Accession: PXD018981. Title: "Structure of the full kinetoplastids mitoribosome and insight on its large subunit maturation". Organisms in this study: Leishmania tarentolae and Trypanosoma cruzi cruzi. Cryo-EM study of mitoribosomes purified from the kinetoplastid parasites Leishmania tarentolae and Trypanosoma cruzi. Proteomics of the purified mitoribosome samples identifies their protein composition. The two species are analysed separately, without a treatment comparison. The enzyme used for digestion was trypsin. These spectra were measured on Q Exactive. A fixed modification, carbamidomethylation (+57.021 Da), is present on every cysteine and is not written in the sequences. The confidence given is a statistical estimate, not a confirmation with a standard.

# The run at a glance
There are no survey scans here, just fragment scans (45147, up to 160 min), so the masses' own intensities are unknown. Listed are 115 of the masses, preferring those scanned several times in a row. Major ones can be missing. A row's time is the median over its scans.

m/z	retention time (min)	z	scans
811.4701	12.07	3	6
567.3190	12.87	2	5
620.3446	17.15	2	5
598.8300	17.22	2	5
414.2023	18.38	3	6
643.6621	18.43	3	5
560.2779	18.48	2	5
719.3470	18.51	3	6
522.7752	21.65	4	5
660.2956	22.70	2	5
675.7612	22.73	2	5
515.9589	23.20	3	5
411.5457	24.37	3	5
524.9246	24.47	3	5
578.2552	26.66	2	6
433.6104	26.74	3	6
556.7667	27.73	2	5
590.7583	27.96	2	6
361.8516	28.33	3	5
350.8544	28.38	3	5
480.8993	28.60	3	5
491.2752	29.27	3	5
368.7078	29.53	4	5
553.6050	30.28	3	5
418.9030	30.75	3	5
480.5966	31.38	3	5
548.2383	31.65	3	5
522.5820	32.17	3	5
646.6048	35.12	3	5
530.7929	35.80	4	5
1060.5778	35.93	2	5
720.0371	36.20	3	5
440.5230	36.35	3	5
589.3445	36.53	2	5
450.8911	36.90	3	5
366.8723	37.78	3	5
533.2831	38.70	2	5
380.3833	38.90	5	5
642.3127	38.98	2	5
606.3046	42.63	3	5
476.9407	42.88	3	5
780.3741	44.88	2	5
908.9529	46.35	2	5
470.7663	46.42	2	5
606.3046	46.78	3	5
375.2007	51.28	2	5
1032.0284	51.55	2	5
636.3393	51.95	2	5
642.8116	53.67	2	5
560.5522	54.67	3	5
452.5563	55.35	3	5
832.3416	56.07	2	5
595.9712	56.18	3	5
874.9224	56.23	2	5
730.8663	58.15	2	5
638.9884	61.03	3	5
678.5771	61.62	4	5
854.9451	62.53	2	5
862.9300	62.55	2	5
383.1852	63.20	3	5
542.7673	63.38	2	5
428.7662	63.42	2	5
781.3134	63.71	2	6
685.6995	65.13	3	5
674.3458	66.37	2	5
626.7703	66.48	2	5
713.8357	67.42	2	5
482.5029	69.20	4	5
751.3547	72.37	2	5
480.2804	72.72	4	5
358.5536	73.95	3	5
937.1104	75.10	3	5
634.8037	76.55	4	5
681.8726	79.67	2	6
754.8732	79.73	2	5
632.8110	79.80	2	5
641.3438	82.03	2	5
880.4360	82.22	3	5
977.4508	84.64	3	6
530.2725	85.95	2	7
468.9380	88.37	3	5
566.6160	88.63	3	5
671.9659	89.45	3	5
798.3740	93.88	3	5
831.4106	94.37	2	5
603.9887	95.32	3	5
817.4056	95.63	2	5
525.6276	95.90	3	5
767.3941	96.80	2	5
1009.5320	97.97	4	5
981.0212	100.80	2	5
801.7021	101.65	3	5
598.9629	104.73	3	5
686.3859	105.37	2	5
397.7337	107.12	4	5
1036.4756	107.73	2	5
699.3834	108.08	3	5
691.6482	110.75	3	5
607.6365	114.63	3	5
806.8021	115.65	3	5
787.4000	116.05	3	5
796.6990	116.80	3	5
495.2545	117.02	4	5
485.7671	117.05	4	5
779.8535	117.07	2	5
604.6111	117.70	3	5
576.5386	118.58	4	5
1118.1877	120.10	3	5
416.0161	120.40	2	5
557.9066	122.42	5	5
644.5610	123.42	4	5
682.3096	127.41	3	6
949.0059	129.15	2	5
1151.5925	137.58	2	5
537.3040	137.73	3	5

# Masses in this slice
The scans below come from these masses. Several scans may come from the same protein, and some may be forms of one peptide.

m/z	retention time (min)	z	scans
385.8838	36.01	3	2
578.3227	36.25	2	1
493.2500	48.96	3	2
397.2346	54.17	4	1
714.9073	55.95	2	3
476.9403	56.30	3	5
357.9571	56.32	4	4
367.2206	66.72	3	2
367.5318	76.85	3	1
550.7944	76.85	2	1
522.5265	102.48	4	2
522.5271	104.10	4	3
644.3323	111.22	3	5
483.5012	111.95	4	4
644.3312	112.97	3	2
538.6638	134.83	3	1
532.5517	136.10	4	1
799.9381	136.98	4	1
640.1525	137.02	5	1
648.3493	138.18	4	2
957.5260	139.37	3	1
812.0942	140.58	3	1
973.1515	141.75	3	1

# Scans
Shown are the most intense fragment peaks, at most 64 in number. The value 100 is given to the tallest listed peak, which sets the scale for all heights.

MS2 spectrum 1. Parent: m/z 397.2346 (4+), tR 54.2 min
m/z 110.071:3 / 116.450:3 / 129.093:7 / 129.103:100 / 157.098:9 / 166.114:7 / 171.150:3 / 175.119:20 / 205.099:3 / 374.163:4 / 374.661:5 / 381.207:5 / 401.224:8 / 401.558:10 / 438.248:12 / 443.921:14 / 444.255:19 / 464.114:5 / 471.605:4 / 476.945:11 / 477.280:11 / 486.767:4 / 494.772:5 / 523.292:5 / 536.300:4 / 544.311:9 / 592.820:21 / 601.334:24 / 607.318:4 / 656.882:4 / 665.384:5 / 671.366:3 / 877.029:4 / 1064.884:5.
Peaks accounted for: 175.12 is y1 +R; 166.11 is y2^2+ +R; 381.21 is y6^2+; 494.77 is y8^2+ +AR; 544.31 is y9^2+ +V; 601.33 is y10^2+ +N; 401.22 is y10^3+; 665.38 is y11^2+ +K; 443.92 is y11^3+; 476.95 is y12^3+ +V; 157.10 is b2 +GV; 592.82 is y10-17^2+; 129.10 is a2; 205.10 is FG internal; 401.56 is y10^3+ isotope; 444.26 is y11^3+ isotope; 477.28 is y12^3+ isotope
Possible identities: {"GVVKNVARPFGERR with an M+1 precursor": "very high"}
Source protein: Uncharacterized protein (C3747_22g74, A0A2V2XCZ8, Trypanosoma cruzi)

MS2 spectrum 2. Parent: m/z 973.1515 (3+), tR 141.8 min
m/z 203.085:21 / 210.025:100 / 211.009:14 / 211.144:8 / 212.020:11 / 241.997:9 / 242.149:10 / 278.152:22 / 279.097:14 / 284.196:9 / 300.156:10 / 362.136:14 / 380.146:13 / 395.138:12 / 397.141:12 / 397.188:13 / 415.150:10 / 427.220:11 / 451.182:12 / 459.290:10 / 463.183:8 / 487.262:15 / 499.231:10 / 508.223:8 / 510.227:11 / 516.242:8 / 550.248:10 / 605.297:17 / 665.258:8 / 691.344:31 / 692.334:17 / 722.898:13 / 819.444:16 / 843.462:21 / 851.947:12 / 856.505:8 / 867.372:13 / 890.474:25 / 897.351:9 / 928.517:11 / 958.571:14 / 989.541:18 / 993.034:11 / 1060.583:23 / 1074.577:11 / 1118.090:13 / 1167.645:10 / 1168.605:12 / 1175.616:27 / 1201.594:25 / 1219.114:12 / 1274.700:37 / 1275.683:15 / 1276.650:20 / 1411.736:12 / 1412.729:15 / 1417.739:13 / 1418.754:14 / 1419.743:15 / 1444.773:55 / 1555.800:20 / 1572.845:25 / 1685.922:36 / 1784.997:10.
Peaks accounted for: 278.15 is y2 +MK; 691.34 is y6; 819.44 is y7 +K; 890.47 is y8 +A; 989.54 is y9 +V; 1060.58 is y10 +A; 1175.62 is y11 +D; 1274.70 is y12 +V; 1444.77 is y14 +GI; 722.90 is y14^2+; 1572.85 is y15 +Q; 1685.92 is y16 +L; 843.46 is y16^2+; 1785.00 is y17 +V; 928.52 is y18^2+ +A; 993.03 is y19^2+ +E; 1074.58 is y20^2+ +Y; 1118.09 is y21^2+ +S; 1168.61 is y22^2+ +T; 1219.11 is y23^2+ +T; 1276.65 is y24^2+ +D; 203.09 is b2 +AM; 1555.80 is y15-17; 665.26 is b6-18; 242.15 is LQ internal; 279.10 is YD internal; 284.20 is AVL internal; 300.16 is EAV internal; 362.14 is YDT-18 internal; 380.15 is YDT internal; 451.18 is SYEA internal
Possible identities: {"AMYDTTSYEAVLQGIVDAVAKGQLDMK": "very high"}
Source protein: Uncharacterized protein (C3747_22g74, A0A2V2XCZ8, Trypanosoma cruzi)

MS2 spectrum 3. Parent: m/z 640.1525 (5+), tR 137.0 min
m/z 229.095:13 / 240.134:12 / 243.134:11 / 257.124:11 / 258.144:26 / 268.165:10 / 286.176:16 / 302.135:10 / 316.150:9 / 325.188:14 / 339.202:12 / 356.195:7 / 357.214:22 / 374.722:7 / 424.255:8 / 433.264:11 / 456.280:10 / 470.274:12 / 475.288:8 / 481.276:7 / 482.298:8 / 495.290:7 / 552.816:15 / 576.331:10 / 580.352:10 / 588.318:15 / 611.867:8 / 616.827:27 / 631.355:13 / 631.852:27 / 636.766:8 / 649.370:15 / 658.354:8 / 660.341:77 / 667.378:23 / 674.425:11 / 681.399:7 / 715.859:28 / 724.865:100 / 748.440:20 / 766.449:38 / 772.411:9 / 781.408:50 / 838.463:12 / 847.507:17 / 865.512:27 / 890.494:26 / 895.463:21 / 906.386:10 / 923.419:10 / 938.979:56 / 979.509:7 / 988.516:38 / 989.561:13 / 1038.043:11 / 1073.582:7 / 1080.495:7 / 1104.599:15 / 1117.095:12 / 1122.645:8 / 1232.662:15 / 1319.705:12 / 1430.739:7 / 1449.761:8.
Peaks accounted for: 475.29 is y4; 674.43 is y6 +AK; 890.49 is y8 +SE; 989.56 is y9 +V; 495.29 is y9^2+; 1104.60 is y10 +D; 588.32 is y11^2+ +A; 1232.66 is y12 +G; 616.83 is y12^2+; 1319.71 is y13 +S; 660.34 is y13^2+; 724.87 is y14^2+ +E; 781.41 is y15^2+ +L; 895.46 is y17^2+ +DL; 938.98 is y18^2+ +S; 988.52 is y19^2+ +V; 1038.04 is y20^2+ +V; 1073.58 is y21^2+ +A; 1117.10 is y22^2+ +S; 286.18 is b3 +LAT; 482.30 is b5 +PV; 667.38 is b7 +QG; 766.45 is b8 +V; 865.51 is b9 +V; 1122.65 is b12 +VSA; 258.14 is y2-18; 1430.74 is y14-18; 715.86 is y14-18^2+; 772.41 is y15-18^2+; 979.51 is y19-18^2+; 268.17 is b3-18; 649.37 is b7-18; 748.44 is b8-18; 847.51 is b9-18; 243.13 is LE internal; 302.14 is VSD internal; 316.15 is SDL internal; 325.19 is PVQ internal; 357.21 is VVSA internal; 481.28 is PVQGV internal
Possible identities: {"LATPVQGVVVSAVVSDLLESGADVSEAKKAEK": "very high"}
Source protein: Uncharacterized protein (C3747_22g74, A0A2V2XCZ8, Trypanosoma cruzi)

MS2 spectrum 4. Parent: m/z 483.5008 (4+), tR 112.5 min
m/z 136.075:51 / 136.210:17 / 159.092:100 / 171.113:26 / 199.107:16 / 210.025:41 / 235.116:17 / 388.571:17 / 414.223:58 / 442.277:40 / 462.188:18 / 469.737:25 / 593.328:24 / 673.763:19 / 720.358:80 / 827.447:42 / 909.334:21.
Peaks accounted for: 593.33 is y5; 827.45 is y7 +PH; 414.22 is y7^2+; 442.28 is b4; 171.11 is PT-28 internal; 199.11 is PT internal; 235.12 is PH internal; 136.08 is immonium Y; 159.09 is immonium W
Possible identities: {"RVVSYDWPTPHFDALK": "high"}
Source protein: Uncharacterized protein (C3747_22g74, A0A2V2XCZ8, Trypanosoma cruzi)

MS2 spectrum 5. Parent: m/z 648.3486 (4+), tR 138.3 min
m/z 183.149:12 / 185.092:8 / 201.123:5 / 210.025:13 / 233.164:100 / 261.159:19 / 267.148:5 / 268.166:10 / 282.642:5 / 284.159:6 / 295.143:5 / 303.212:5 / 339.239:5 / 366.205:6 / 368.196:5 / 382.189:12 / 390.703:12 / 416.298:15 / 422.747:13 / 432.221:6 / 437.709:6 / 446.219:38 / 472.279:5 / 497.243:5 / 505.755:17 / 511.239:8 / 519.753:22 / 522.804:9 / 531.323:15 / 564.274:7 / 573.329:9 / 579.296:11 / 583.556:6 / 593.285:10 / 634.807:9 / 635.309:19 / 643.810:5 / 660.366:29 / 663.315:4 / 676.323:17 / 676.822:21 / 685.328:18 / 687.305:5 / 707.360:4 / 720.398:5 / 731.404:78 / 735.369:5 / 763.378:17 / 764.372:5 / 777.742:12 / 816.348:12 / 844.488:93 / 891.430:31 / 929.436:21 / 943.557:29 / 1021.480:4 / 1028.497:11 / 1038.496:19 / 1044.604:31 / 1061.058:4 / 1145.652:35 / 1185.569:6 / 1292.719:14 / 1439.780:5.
Peaks accounted for: 303.21 is y2 +KR; 416.30 is y3 +L; 531.32 is y4 +D; 660.37 is y5 +E; 731.40 is y6 +A; 366.21 is y6^2+; 844.49 is y7 +L; 422.75 is y7^2+; 943.56 is y8 +V; 472.28 is y8^2+; 1044.60 is y9 +T; 522.80 is y9^2+; 1145.65 is y10 +T; 573.33 is y10^2+; 1292.72 is y11 +F; 1439.78 is y12 +F; 720.40 is y12^2+; 707.36 is y18^3+; 261.16 is b2 +FL; 233.16 is a2; 201.12 is LS internal; 267.15 is FF-28 internal; 295.14 is FF internal; 564.27 is PLSHE internal; 635.31 is PLSHEA internal
Possible identities: {"FLPLSHEAQQFFTTVLAEDLKR": "very high"}
Source protein: Uncharacterized protein (C3747_22g74, A0A2V2XCZ8, Trypanosoma cruzi)

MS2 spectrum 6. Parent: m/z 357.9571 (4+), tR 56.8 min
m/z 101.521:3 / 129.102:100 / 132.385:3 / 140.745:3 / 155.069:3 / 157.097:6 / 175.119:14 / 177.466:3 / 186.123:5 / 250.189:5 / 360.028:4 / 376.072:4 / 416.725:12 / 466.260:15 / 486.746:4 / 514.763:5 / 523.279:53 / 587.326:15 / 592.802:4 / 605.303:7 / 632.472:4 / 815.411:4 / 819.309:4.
Peaks accounted for: 175.12 is y1 +R; 605.30 is y5; 416.73 is y7^2+ +AR; 466.26 is y8^2+ +V; 523.28 is y9^2+ +N; 587.33 is y10^2+ +K; 157.10 is b2 +GV; 815.41 is y7-17; 514.76 is y9-17^2+; 129.10 is a2
Possible identities: {"GVVKNVARPFGER": "very high"}
Source protein: Uncharacterized protein (C3747_22g74, A0A2V2XCZ8, Trypanosoma cruzi)

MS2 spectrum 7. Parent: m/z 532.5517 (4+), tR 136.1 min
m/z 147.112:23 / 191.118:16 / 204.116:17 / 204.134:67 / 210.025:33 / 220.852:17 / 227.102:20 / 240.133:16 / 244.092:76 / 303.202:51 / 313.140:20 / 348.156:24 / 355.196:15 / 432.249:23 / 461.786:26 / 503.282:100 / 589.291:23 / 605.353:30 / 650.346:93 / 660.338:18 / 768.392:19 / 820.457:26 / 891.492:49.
Peaks accounted for: 147.11 is y1 +K; 204.13 is y2 +G; 303.20 is y3 +V; 432.25 is y4 +E; 503.28 is y5 +A; 650.35 is y6 +F; 820.46 is y8 +AV; 891.49 is y9 +A; 244.09 is b3 +AGD; 768.39 is b8; 227.10 is PE internal; 348.16 is FAE internal; 355.20 is PEK internal
Possible identities: {"AGDAPEKVLQKVAAVFAEVGK": "very high"}
Source protein: Uncharacterized protein (C3747_22g74, A0A2V2XCZ8, Trypanosoma cruzi)

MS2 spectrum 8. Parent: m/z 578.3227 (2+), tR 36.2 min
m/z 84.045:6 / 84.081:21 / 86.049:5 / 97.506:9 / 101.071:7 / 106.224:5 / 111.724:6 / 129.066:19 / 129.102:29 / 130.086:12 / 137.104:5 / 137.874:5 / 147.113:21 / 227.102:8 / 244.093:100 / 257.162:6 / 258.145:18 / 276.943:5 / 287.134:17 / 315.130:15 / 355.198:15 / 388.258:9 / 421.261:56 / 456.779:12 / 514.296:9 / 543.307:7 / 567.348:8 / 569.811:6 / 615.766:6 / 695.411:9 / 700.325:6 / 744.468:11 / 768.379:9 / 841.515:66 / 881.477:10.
Peaks accounted for: 147.11 is y1 +K; 388.26 is y3 +LQ; 744.47 is y6 +EKV; 841.52 is y7 +P; 421.26 is y7^2+; 456.78 is y8^2+ +A; 514.30 is y9^2+ +D; 129.07 is b2 +AG; 244.09 is b3 +D; 315.13 is b4 +A; 881.48 is b9; 129.10 is y1-18; 130.09 is y1-17; 257.16 is y2-18; 258.15 is y2-17; 101.07 is a2; 287.13 is a4; 569.81 is precursor-17^2+; 227.10 is PE internal; 355.20 is PEK internal; 567.35 is PEKVL internal; 695.41 is PEKVLQ internal; 84.05 is immonium E-18; 84.08 is immonium K-17
Possible identities: {"AGDAPEKVLQK": "very high"}
Source protein: Uncharacterized protein (C3747_22g74, A0A2V2XCZ8, Trypanosoma cruzi)

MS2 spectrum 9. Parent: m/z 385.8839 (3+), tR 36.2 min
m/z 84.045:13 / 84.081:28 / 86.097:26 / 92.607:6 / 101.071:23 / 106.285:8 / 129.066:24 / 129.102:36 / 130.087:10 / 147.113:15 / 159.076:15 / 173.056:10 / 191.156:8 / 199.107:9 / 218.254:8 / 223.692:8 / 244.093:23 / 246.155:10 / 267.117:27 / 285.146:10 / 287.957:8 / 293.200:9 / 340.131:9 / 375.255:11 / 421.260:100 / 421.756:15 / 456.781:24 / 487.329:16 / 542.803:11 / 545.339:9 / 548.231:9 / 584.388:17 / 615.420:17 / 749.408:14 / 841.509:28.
Same neutral mass as scan 8, at another charge and at about the same time. Recurring here: scan 8's b2, b3, y1, y7, y7^2+ and y8^2+.
Peaks accounted for: 147.11 is y1 +K; 487.33 is y4 +VLQ; 615.42 is y5 +K; 841.51 is y7 +PE; 421.26 is y7^2+; 456.78 is y8^2+ +A; 542.80 is y10^2+ +GD; 129.07 is b2 +AG; 244.09 is b3 +D; 129.10 is y1-18; 130.09 is y1-17; 101.07 is a2; 173.06 is GD internal; 84.05 is immonium E-18; 84.08 is immonium K-17; 86.10 is immonium L/I
Possible identities: {"AGDAPEKVLQK": "very high"}
Source protein: Uncharacterized protein (C3747_22g74, A0A2V2XCZ8, Trypanosoma cruzi)

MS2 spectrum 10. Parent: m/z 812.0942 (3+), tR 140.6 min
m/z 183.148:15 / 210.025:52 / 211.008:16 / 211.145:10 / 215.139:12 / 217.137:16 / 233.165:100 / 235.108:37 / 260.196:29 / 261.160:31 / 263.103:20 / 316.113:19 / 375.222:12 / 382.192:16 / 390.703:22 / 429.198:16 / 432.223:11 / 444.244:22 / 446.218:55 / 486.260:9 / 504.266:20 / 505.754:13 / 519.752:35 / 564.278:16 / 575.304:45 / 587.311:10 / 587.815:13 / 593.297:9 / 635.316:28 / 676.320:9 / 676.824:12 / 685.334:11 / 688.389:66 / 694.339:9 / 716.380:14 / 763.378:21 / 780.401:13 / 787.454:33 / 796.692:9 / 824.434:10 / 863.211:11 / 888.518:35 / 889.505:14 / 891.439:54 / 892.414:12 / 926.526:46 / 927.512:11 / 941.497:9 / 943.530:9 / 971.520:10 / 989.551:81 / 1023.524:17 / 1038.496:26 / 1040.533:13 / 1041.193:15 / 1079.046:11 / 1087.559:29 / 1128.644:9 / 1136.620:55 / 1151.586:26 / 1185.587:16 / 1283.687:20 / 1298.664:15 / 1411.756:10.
Against scan 5, this peptide measures about 156.10 Da lighter. The peaks in common include scan 5's b2. Shifted by that mass: that scan's y3 to 260.20 (y2 here), y4 to 375.22 (y3 here), y5 to 504.27 (y4 here), y6 to 575.30 (y5 here), y7 to 688.39 (y6 here).
Peaks accounted for: 260.20 is y2 +LK; 375.22 is y3 +D; 504.27 is y4 +E; 575.30 is y5 +A; 688.39 is y6 +L; 787.45 is y7 +V; 989.55 is y9 +TT; 1136.62 is y10 +F; 1283.69 is y11 +F; 1411.76 is y12 +Q; 1087.56 is y19^2+; 261.16 is b2 +FL; 824.43 is b7; 1023.52 is b9 +AQ; 1151.59 is b10 +Q; 1298.66 is b11 +F; 486.26 is y4-18; 1079.05 is b19-18^2+; 233.17 is a2; 183.15 is LP-28 internal; 211.15 is LP internal; 316.11 is AED internal; 429.20 is LAED internal; 564.28 is PLSHE internal; 635.32 is PLSHEA internal
Possible identities: {"FLPLSHEAQQFFTTVLAEDLK": "very high"}
Source protein: Uncharacterized protein (C3747_22g74, A0A2V2XCZ8, Trypanosoma cruzi)

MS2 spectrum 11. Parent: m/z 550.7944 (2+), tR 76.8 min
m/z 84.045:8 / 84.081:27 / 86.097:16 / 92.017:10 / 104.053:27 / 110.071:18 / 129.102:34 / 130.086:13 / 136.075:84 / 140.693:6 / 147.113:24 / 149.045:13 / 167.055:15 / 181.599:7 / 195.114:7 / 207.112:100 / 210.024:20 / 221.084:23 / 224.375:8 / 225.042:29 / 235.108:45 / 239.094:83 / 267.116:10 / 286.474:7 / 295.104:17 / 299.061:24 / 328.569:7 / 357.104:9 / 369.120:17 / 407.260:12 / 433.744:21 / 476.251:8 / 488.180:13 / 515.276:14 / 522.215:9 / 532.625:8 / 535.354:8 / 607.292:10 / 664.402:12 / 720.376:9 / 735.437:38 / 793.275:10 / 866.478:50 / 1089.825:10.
Peaks accounted for: 147.11 is y1 +K; 407.26 is y3 +FL; 535.35 is y4 +K; 664.40 is y5 +E; 735.44 is y6 +A; 866.48 is y7 +M; 433.74 is y7^2+; 515.28 is y8^2+ +Y; 235.11 is b2 +AY; 129.10 is y1-18; 130.09 is y1-17; 207.11 is a2; 476.25 is AEKF internal; 84.05 is immonium E-18; 84.08 is immonium K-17; 86.10 is immonium L/I; 104.05 is immonium M; 136.08 is immonium Y
Possible identities: {"AYMAEKFLK": "very high"}
Source protein: Uncharacterized protein (C3747_22g74, A0A2V2XCZ8, Trypanosoma cruzi)

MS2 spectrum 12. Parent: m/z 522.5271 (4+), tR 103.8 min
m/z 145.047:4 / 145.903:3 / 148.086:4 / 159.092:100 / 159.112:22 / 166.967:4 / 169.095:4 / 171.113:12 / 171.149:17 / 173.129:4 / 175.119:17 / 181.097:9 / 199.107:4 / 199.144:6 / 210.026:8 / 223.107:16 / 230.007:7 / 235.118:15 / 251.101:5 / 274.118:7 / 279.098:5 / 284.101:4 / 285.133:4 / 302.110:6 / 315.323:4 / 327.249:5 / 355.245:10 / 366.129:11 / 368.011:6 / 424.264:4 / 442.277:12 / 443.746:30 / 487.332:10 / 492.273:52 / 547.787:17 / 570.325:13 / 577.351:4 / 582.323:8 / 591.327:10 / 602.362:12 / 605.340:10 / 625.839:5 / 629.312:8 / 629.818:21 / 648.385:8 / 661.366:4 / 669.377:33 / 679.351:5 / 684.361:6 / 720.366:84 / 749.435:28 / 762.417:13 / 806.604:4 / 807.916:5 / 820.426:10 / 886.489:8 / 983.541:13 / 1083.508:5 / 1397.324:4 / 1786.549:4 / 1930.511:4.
Relative to scan 4, the neutral mass is about 156.11 Da heavier. The peaks in common include that scan's b4. Moved by the same mass, divided by the ion's charge: scan 4's y5 to 749.44 (y6 here), y7 to 983.54 (y8 here), y7^2+ to 492.27 (y8^2+ here).
Peaks accounted for: 175.12 is y1 +R; 487.33 is y4 +ALK; 602.36 is y5 +D; 749.44 is y6 +F; 886.49 is y7 +H; 443.75 is y7^2+; 983.54 is y8 +P; 492.27 is y8^2+; 591.33 is y10^2+ +PT; 684.36 is y11^2+ +W; 355.25 is b3 +RVV; 442.28 is b4 +S; 605.34 is b5 +Y; 720.37 is b6 +D; 582.32 is y10-18^2+; 424.26 is b4-18; 327.25 is a3; 171.11 is PT-28 internal; 171.15 is VV-28 internal; 181.10 is PT-18 internal; 199.11 is PT internal; 199.14 is VV internal; 223.11 is SY-28 internal; 235.12 is PH internal; 251.10 is SY internal; 279.10 is YD internal; 285.13 is HF internal; 366.13 is SYD internal; 159.09 is immonium W
Possible identities: {"RVVSYDWPTPHFDALKR": "very high"}
Source protein: Uncharacterized protein (C3747_22g74, A0A2V2XCZ8, Trypanosoma cruzi)

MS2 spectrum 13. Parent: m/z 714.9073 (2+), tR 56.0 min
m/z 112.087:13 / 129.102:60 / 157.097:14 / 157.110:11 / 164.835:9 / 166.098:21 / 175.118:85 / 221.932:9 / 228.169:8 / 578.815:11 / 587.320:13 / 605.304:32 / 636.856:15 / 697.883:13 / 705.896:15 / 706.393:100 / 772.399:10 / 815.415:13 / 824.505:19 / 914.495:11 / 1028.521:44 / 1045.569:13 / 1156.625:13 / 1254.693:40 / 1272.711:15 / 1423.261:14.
Same neutral mass as scan 6, in a different charge state. The peaks in common include scan 6's b2, y1, y5 and y10^2+.
Peaks accounted for: 175.12 is y1 +R; 605.30 is y5; 587.32 is y10^2+; 1272.71 is y11 +V; 636.86 is y11^2+; 157.10 is b2 +GV; 824.51 is b8; 1254.69 is b12; 157.11 is y1-18; 815.42 is y7-17; 914.50 is y8-17; 1028.52 is y9-17; 1156.63 is y10-17; 578.82 is y10-17^2+; 129.10 is a2; 228.17 is a3; 705.90 is precursor-18^2+; 706.39 is precursor-17^2+; 112.09 is immonium R-17
Possible identities: {"GVVKNVARPFGER": "high"}
Source protein: Uncharacterized protein (C3747_22g74, A0A2V2XCZ8, Trypanosoma cruzi)

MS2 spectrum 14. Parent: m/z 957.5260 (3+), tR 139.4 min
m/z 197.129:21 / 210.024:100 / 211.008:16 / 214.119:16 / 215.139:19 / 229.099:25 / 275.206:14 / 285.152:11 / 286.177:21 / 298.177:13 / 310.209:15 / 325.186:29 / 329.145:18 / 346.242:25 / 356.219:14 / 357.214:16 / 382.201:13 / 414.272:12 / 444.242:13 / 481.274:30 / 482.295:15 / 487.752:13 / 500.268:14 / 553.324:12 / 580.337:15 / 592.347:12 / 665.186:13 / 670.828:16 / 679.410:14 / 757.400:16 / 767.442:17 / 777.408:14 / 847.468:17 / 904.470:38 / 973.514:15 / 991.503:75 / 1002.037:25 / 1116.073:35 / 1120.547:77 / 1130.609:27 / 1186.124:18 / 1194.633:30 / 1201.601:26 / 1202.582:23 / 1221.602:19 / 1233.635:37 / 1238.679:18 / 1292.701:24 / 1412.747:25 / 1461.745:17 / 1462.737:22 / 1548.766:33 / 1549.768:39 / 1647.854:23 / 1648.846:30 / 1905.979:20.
Peaks accounted for: 275.21 is y2 +KK; 346.24 is y3 +A; 847.47 is y8; 904.47 is y9 +G; 991.50 is y10 +S; 1120.55 is y11 +E; 1233.64 is y12 +L; 1461.75 is y14 +DL; 1548.77 is y15 +S; 1647.85 is y16 +V; 286.18 is b3 +LAT; 482.30 is b5 +PV; 973.51 is y10-18; 487.75 is y10-17^2+; 592.35 is b6-18; 298.18 is TPV internal; 325.19 is PVQ internal; 356.22 is LLE internal; 357.21 is VVSA internal; 481.27 is PVQGV internal; 1462.74 is y14 isotope; 1549.77 is y15 isotope; 1648.85 is y16 isotope
Possible identities: {"LATPVQGVVVSAVVSDLLESGADVSEAKK with an M+2 precursor": "moderate", "LATPVQ(+0.98)GVVVSAVVSDLLESGADVSEAKK with an M+1 precursor": "very low"}
A deamidated peptide is hard to tell from a heavier isotope of the unmodified one.
Source protein: Uncharacterized protein (C3747_22g74, A0A2V2XCZ8, Trypanosoma cruzi)

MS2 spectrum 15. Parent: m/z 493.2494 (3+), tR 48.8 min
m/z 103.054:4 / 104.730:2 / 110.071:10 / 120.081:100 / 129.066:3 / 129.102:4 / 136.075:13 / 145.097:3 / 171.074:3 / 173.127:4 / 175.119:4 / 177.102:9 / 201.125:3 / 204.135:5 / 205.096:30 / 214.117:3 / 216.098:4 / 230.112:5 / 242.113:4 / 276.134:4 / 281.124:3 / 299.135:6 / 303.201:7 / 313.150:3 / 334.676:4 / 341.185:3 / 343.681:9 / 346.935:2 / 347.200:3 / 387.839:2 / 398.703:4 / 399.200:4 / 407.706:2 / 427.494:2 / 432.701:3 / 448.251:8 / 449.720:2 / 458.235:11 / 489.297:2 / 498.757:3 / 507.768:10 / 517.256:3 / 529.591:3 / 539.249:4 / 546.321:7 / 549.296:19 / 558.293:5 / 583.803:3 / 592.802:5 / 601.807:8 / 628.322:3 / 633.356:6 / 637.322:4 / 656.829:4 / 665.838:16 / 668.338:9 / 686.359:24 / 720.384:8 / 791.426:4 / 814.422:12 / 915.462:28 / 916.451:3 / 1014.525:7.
Peaks accounted for: 175.12 is y1 +R; 347.20 is y3 +TA; 448.25 is y4 +T; 549.30 is y5 +T; 686.36 is y6 +H; 343.68 is y6^2+; 814.42 is y7 +Q; 407.71 is y7^2+; 915.46 is y8 +T; 458.24 is y8^2+; 1014.53 is y9 +V; 507.77 is y9^2+; 558.29 is y10^2+ +T; 601.81 is y11^2+ +S; 637.32 is y12^2+ +A; 665.84 is y13^2+ +G; 205.10 is b2 +FG; 276.13 is b3 +A; 668.34 is y6-18; 334.68 is y6-18^2+; 398.70 is y7-18^2+; 399.20 is y7-17^2+; 449.72 is y8-17^2+; 498.76 is y9-18^2+; 592.80 is y11-18^2+; 628.32 is y12-18^2+; 656.83 is y13-18^2+; 177.10 is a2; 129.07 is GA internal; 216.10 is GAS internal; 230.11 is TQ internal; 110.07 is immonium H; 120.08 is immonium F
Possible identities: {"FGASTVTQHTTTAR": "very high"}
Source protein: Uncharacterized protein (C3747_22g74, A0A2V2XCZ8, Trypanosoma cruzi)
Probable co-eluting peptide: VNTATAGAASSGSVVGK/3 at m/z 492.93, with 204.14 is y2; 214.12 is b2; 303.20 is y3; 546.32 is y6; 633.36 is y7; 720.38 is y8; 791.43 is y9

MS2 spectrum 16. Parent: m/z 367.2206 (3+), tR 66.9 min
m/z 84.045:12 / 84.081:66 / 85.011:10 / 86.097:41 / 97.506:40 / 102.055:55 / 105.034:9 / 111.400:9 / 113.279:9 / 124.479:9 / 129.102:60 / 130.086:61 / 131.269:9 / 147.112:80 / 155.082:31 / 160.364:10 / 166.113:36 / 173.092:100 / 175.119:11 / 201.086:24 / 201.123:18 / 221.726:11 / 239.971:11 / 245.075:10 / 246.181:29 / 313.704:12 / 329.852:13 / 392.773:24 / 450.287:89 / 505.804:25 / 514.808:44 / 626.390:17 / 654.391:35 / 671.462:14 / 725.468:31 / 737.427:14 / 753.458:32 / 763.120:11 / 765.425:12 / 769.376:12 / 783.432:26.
Peaks accounted for: 147.11 is y1 +K; 246.18 is y2 +V; 671.46 is y6; 392.77 is y7^2+ +L; 450.29 is y8^2+ +D; 514.81 is y9^2+ +E; 201.09 is b2 +AE; 129.10 is y1-18; 130.09 is y1-17; 505.80 is y9-18^2+; 173.09 is a2; 245.08 is ED internal; 84.05 is immonium E-18; 84.08 is immonium K-17; 86.10 is immonium L/I; 102.06 is immonium E
Possible identities: {"AEDLIRGVVK": "very high"}
Source protein: Uncharacterized protein (C3747_22g74, A0A2V2XCZ8, Trypanosoma cruzi)

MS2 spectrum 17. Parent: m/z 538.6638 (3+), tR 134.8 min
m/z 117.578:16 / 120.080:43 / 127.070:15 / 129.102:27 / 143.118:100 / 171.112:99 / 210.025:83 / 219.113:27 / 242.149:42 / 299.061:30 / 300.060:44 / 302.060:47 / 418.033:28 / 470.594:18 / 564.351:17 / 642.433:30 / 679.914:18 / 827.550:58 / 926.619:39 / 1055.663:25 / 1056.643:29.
Peaks accounted for: 642.43 is y5; 827.55 is y7 +GK; 926.62 is y8 +V; 1055.66 is y9 +E; 171.11 is b2 +VA; 242.15 is b3 +A; 143.12 is a2; 219.11 is FA internal; 120.08 is immonium F
Possible identities: {"VAAVFAEVGKILLQR": "high"}
Source protein: Uncharacterized protein (C3747_22g74, A0A2V2XCZ8, Trypanosoma cruzi)

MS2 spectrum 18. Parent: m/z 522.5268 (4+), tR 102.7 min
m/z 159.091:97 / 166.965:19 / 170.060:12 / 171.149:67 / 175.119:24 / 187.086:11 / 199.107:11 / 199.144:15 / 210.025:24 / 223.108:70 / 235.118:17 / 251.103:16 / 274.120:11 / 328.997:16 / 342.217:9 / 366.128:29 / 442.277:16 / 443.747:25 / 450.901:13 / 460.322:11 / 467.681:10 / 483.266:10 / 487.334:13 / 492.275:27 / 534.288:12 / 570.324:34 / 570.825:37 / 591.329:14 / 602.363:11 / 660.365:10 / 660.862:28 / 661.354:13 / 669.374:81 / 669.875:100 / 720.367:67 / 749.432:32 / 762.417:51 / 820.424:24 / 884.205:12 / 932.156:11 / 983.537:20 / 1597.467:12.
Same precursor as scan 12. Recurring here: that scan's y1, y4, y5, y6, y7^2+, y8, y8^2+ and y10^2+.
Peaks accounted for: 175.12 is y1 +R; 487.33 is y4 +ALK; 602.36 is y5 +D; 749.43 is y6 +F; 443.75 is y7^2+ +H; 983.54 is y8 +P; 492.28 is y8^2+; 591.33 is y10^2+ +PT; 442.28 is b4; 720.37 is b6 +YD; 483.27 is y8-18^2+; 534.29 is y9-17^2+; 366.13 is SYD internal; 159.09 is immonium W
Possible identities: {"RVVSYDWPTPHFDALKR": "very high"}
Source protein: Uncharacterized protein (C3747_22g74, A0A2V2XCZ8, Trypanosoma cruzi)

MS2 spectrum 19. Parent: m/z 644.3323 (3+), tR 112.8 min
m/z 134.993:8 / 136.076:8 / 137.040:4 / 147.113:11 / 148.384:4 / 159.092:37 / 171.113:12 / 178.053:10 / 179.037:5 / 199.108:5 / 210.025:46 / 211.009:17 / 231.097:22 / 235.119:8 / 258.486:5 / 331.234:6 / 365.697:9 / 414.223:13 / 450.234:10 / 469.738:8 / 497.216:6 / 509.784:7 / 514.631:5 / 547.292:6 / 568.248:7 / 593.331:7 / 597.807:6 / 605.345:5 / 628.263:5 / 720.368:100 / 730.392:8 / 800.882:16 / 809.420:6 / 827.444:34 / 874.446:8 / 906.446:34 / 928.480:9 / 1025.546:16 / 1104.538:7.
Same neutral mass as scan 4, in a different charge state and at about the same time. The peaks in common include scan 4's y5, y7 and y7^2+.
Peaks accounted for: 147.11 is y1 +K; 331.23 is y3 +AL; 593.33 is y5 +FD; 730.39 is y6 +H; 365.70 is y6^2+; 827.44 is y7 +P; 414.22 is y7^2+; 928.48 is y8 +T; 1025.55 is y9 +P; 605.35 is b5; 720.37 is b6 +D; 906.45 is b7 +W; 1104.54 is b9 +PT; 800.88 is b13^2+; 809.42 is y7-18; 597.81 is y10-17^2+; 171.11 is PT-28 internal; 199.11 is PT internal; 235.12 is PH internal; 497.22 is PHFD internal; 568.25 is PHFDA internal; 136.08 is immonium Y; 159.09 is immonium W
Possible identities: {"RVVSYDWPTPHFDALK": "very high"}
Source protein: Uncharacterized protein (C3747_22g74, A0A2V2XCZ8, Trypanosoma cruzi)

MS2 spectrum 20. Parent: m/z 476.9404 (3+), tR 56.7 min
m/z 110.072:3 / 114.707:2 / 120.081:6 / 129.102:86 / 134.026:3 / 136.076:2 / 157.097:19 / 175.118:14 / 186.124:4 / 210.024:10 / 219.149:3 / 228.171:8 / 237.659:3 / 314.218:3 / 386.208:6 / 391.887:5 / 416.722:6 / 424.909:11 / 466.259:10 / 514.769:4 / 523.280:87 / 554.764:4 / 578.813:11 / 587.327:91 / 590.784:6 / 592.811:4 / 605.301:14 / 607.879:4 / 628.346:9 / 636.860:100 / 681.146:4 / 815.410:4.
Same neutral mass as scan 6, in a different charge state and at about the same time. Recurring here: that scan's b2, y1, y5, y7^2+, y8^2+, y9^2+ and y10^2+.
Peaks accounted for: 175.12 is y1 +R; 605.30 is y5; 416.72 is y7^2+ +AR; 466.26 is y8^2+ +V; 523.28 is y9^2+ +N; 587.33 is y10^2+ +K; 391.89 is y10^3+; 636.86 is y11^2+ +V; 424.91 is y11^3+; 157.10 is b2 +GV; 815.41 is y7-17; 514.77 is y9-17^2+; 578.81 is y10-17^2+; 628.35 is y11-17^2+; 129.10 is a2; 228.17 is a3; 120.08 is immonium F
Possible identities: {"GVVKNVARPFGER": "very high"}
Source protein: Uncharacterized protein (C3747_22g74, A0A2V2XCZ8, Trypanosoma cruzi)

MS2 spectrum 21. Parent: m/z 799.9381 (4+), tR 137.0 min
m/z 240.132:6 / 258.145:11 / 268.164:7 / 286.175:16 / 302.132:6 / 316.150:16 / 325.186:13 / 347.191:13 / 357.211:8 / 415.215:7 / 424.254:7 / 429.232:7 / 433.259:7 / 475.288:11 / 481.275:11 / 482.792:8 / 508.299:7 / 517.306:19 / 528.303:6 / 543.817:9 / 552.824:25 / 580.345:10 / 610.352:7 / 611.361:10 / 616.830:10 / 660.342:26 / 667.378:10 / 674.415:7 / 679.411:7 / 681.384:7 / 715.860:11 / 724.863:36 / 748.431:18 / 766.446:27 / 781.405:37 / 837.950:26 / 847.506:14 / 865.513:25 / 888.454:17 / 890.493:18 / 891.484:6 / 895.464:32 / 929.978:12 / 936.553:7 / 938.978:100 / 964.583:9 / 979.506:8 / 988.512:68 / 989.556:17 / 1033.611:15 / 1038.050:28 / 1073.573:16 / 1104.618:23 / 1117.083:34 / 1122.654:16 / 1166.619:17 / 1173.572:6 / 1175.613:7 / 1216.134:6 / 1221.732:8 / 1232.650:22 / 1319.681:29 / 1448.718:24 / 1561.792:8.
Same neutral mass as scan 3, at another charge and at about the same time. Recurring here: scan 3's y14^2+, y15^2+, y17^2+, y18^2+, y19^2+, y20^2+, y21^2+ and y22^2+.
Peaks accounted for: 347.19 is y3 +AEK; 475.29 is y4 +K; 674.42 is y6 +AK; 890.49 is y8 +SE; 989.56 is y9 +V; 1175.61 is y11 +AD; 1232.65 is y12 +G; 616.83 is y12^2+; 1319.68 is y13 +S; 660.34 is y13^2+; 1448.72 is y14 +E; 724.86 is y14^2+; 1561.79 is y15 +L; 781.41 is y15^2+; 837.95 is y16^2+ +L; 895.46 is y17^2+ +D; 938.98 is y18^2+ +S; 988.51 is y19^2+ +V; 1038.05 is y20^2+ +V; 1073.57 is y21^2+ +A; 1117.08 is y22^2+ +S; 1166.62 is y23^2+ +V; 1216.13 is y24^2+ +V; 286.18 is b3 +LAT; 610.35 is b6 +PVQ; 667.38 is b7 +G; 766.45 is b8 +V; 865.51 is b9 +V; 964.58 is b10 +V; 1122.65 is b12 +SA; 1221.73 is b13 +V; 258.15 is y2-18; 715.86 is y14-18^2+; 929.98 is y18-18^2+; 979.51 is y19-18^2+; 268.16 is b3-18; 748.43 is b8-18; 847.51 is b9-18; 1033.61 is b11-18; 302.13 is VSD internal; 316.15 is SDL internal; 325.19 is PVQ internal; 357.21 is VVSA internal; 415.22 is VSDL internal; 429.23 is SDLL internal; 481.28 is PVQGV internal; 580.35 is PVQGVV internal
Possible identities: {"LATPVQGVVVSAVVSDLLESGADVSEAKKAEK": "very high"}
Source protein: Uncharacterized protein (C3747_22g74, A0A2V2XCZ8, Trypanosoma cruzi)

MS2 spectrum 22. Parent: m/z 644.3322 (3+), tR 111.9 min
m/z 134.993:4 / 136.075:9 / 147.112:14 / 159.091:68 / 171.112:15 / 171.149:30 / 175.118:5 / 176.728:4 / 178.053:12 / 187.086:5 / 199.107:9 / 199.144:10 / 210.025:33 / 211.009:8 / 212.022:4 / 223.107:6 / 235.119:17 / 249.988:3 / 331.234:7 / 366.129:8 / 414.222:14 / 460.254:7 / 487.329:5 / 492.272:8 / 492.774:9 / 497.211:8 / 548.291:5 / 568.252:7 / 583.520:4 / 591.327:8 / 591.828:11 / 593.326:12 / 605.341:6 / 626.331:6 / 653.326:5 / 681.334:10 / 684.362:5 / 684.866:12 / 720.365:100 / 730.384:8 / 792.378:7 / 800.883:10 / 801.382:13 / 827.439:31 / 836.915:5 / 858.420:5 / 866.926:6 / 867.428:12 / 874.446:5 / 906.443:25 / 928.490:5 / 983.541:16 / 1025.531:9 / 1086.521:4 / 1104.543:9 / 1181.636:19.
The same precursor as scan 19. The peaks in common include that scan's y1, y3, y5, y6, y7, y7^2+, y8 and y9.
Peaks accounted for: 147.11 is y1 +K; 331.23 is y3 +AL; 593.33 is y5 +FD; 730.38 is y6 +H; 827.44 is y7 +P; 414.22 is y7^2+; 928.49 is y8 +T; 1025.53 is y9 +P; 605.34 is b5; 720.37 is b6 +D; 906.44 is b7 +W; 1104.54 is b9 +PT; 800.88 is b13^2+; 1086.52 is b9-18; 171.11 is PT-28 internal; 171.15 is VV-28 internal; 199.11 is PT internal; 199.14 is VV internal; 235.12 is PH internal; 366.13 is SYD internal; 497.21 is PHFD internal; 568.25 is PHFDA internal; 681.33 is PHFDAL internal; 136.08 is immonium Y; 159.09 is immonium W; 801.38 is b13^2+ isotope
Possible identities: {"RVVSYDWPTPHFDALK": "very high"}
Source protein: Uncharacterized protein (C3747_22g74, A0A2V2XCZ8, Trypanosoma cruzi)

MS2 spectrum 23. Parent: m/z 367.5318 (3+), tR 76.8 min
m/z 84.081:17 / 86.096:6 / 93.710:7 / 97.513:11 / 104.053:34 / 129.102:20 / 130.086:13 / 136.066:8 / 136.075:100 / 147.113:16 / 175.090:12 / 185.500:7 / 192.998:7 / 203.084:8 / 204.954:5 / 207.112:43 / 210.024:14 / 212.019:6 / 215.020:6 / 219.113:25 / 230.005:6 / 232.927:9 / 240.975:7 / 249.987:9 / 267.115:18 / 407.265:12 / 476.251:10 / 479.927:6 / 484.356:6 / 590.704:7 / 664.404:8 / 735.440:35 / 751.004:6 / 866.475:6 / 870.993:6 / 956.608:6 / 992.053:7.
The same neutral mass as scan 11, in a different charge state and at about the same time. Recurring here: scan 11's y1, y3, y5, y6 and y7.
Peaks accounted for: 147.11 is y1 +K; 407.27 is y3 +FL; 664.40 is y5 +EK; 735.44 is y6 +A; 866.48 is y7 +M; 129.10 is y1-18; 130.09 is y1-17; 207.11 is a2; 175.09 is MA-28 internal; 203.08 is MA internal; 476.25 is AEKF internal; 84.08 is immonium K-17; 86.10 is immonium L/I; 104.05 is immonium M; 136.08 is immonium Y
Possible identities: {"AYMAEKFLK": "very high"}
Source protein: Uncharacterized protein (C3747_22g74, A0A2V2XCZ8, Trypanosoma cruzi)

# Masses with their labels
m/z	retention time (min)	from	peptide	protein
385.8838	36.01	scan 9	AGDAPEKVLQK	Uncharacterized protein (A0A2V2XCZ8)
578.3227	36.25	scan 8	AGDAPEKVLQK	Uncharacterized protein (A0A2V2XCZ8)
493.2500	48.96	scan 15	FGASTVTQHTTTAR	Uncharacterized protein (A0A2V2XCZ8)
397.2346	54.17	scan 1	GVVKNVARPFGERR with an M+1 precursor	Uncharacterized protein (A0A2V2XCZ8)
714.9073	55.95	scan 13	GVVKNVARPFGER	Uncharacterized protein (A0A2V2XCZ8)
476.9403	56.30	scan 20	GVVKNVARPFGER	Uncharacterized protein (A0A2V2XCZ8)
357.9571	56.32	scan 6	GVVKNVARPFGER	Uncharacterized protein (A0A2V2XCZ8)
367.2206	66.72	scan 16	AEDLIRGVVK	Uncharacterized protein (A0A2V2XCZ8)
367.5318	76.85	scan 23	AYMAEKFLK	Uncharacterized protein (A0A2V2XCZ8)
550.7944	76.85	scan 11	AYMAEKFLK	Uncharacterized protein (A0A2V2XCZ8)
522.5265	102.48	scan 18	RVVSYDWPTPHFDALKR	Uncharacterized protein (A0A2V2XCZ8)
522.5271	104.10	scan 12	RVVSYDWPTPHFDALKR	Uncharacterized protein (A0A2V2XCZ8)
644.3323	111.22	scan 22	RVVSYDWPTPHFDALK	Uncharacterized protein (A0A2V2XCZ8)
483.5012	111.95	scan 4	RVVSYDWPTPHFDALK	Uncharacterized protein (A0A2V2XCZ8)
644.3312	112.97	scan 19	RVVSYDWPTPHFDALK	Uncharacterized protein (A0A2V2XCZ8)
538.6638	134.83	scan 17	VAAVFAEVGKILLQR	Uncharacterized protein (A0A2V2XCZ8)
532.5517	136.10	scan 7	AGDAPEKVLQKVAAVFAEVGK	Uncharacterized protein (A0A2V2XCZ8)
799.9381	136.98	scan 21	LATPVQGVVVSAVVSDLLESGADVSEAKKAEK	Uncharacterized protein (A0A2V2XCZ8)
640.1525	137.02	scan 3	LATPVQGVVVSAVVSDLLESGADVSEAKKAEK	Uncharacterized protein (A0A2V2XCZ8)
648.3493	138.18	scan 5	FLPLSHEAQQFFTTVLAEDLKR	Uncharacterized protein (A0A2V2XCZ8)
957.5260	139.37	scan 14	LATPVQGVVVSAVVSDLLESGADVSEAKK with an M+2 precursor (uncertain)	Uncharacterized protein (A0A2V2XCZ8)
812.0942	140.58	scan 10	FLPLSHEAQQFFTTVLAEDLK	Uncharacterized protein (A0A2V2XCZ8)
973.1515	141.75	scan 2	AMYDTTSYEAVLQGIVDAVAKGQLDMK	Uncharacterized protein (A0A2V2XCZ8)

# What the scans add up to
- Scans 1, 2, 3, 4, 5, 6, 7, 8, 9, 10, 11, 12, 13, 14, 15, 16, 17, 18, 19, 20, 21, 22 and 23: 15 peptides of Uncharacterized protein (C3747_22g74, A0A2V2XCZ8, Trypanosoma cruzi). These scans cover residues 194-202, 260-307, 416-442, 462-475, 547-566, 580-611 and 625-641 of its 1152 residues.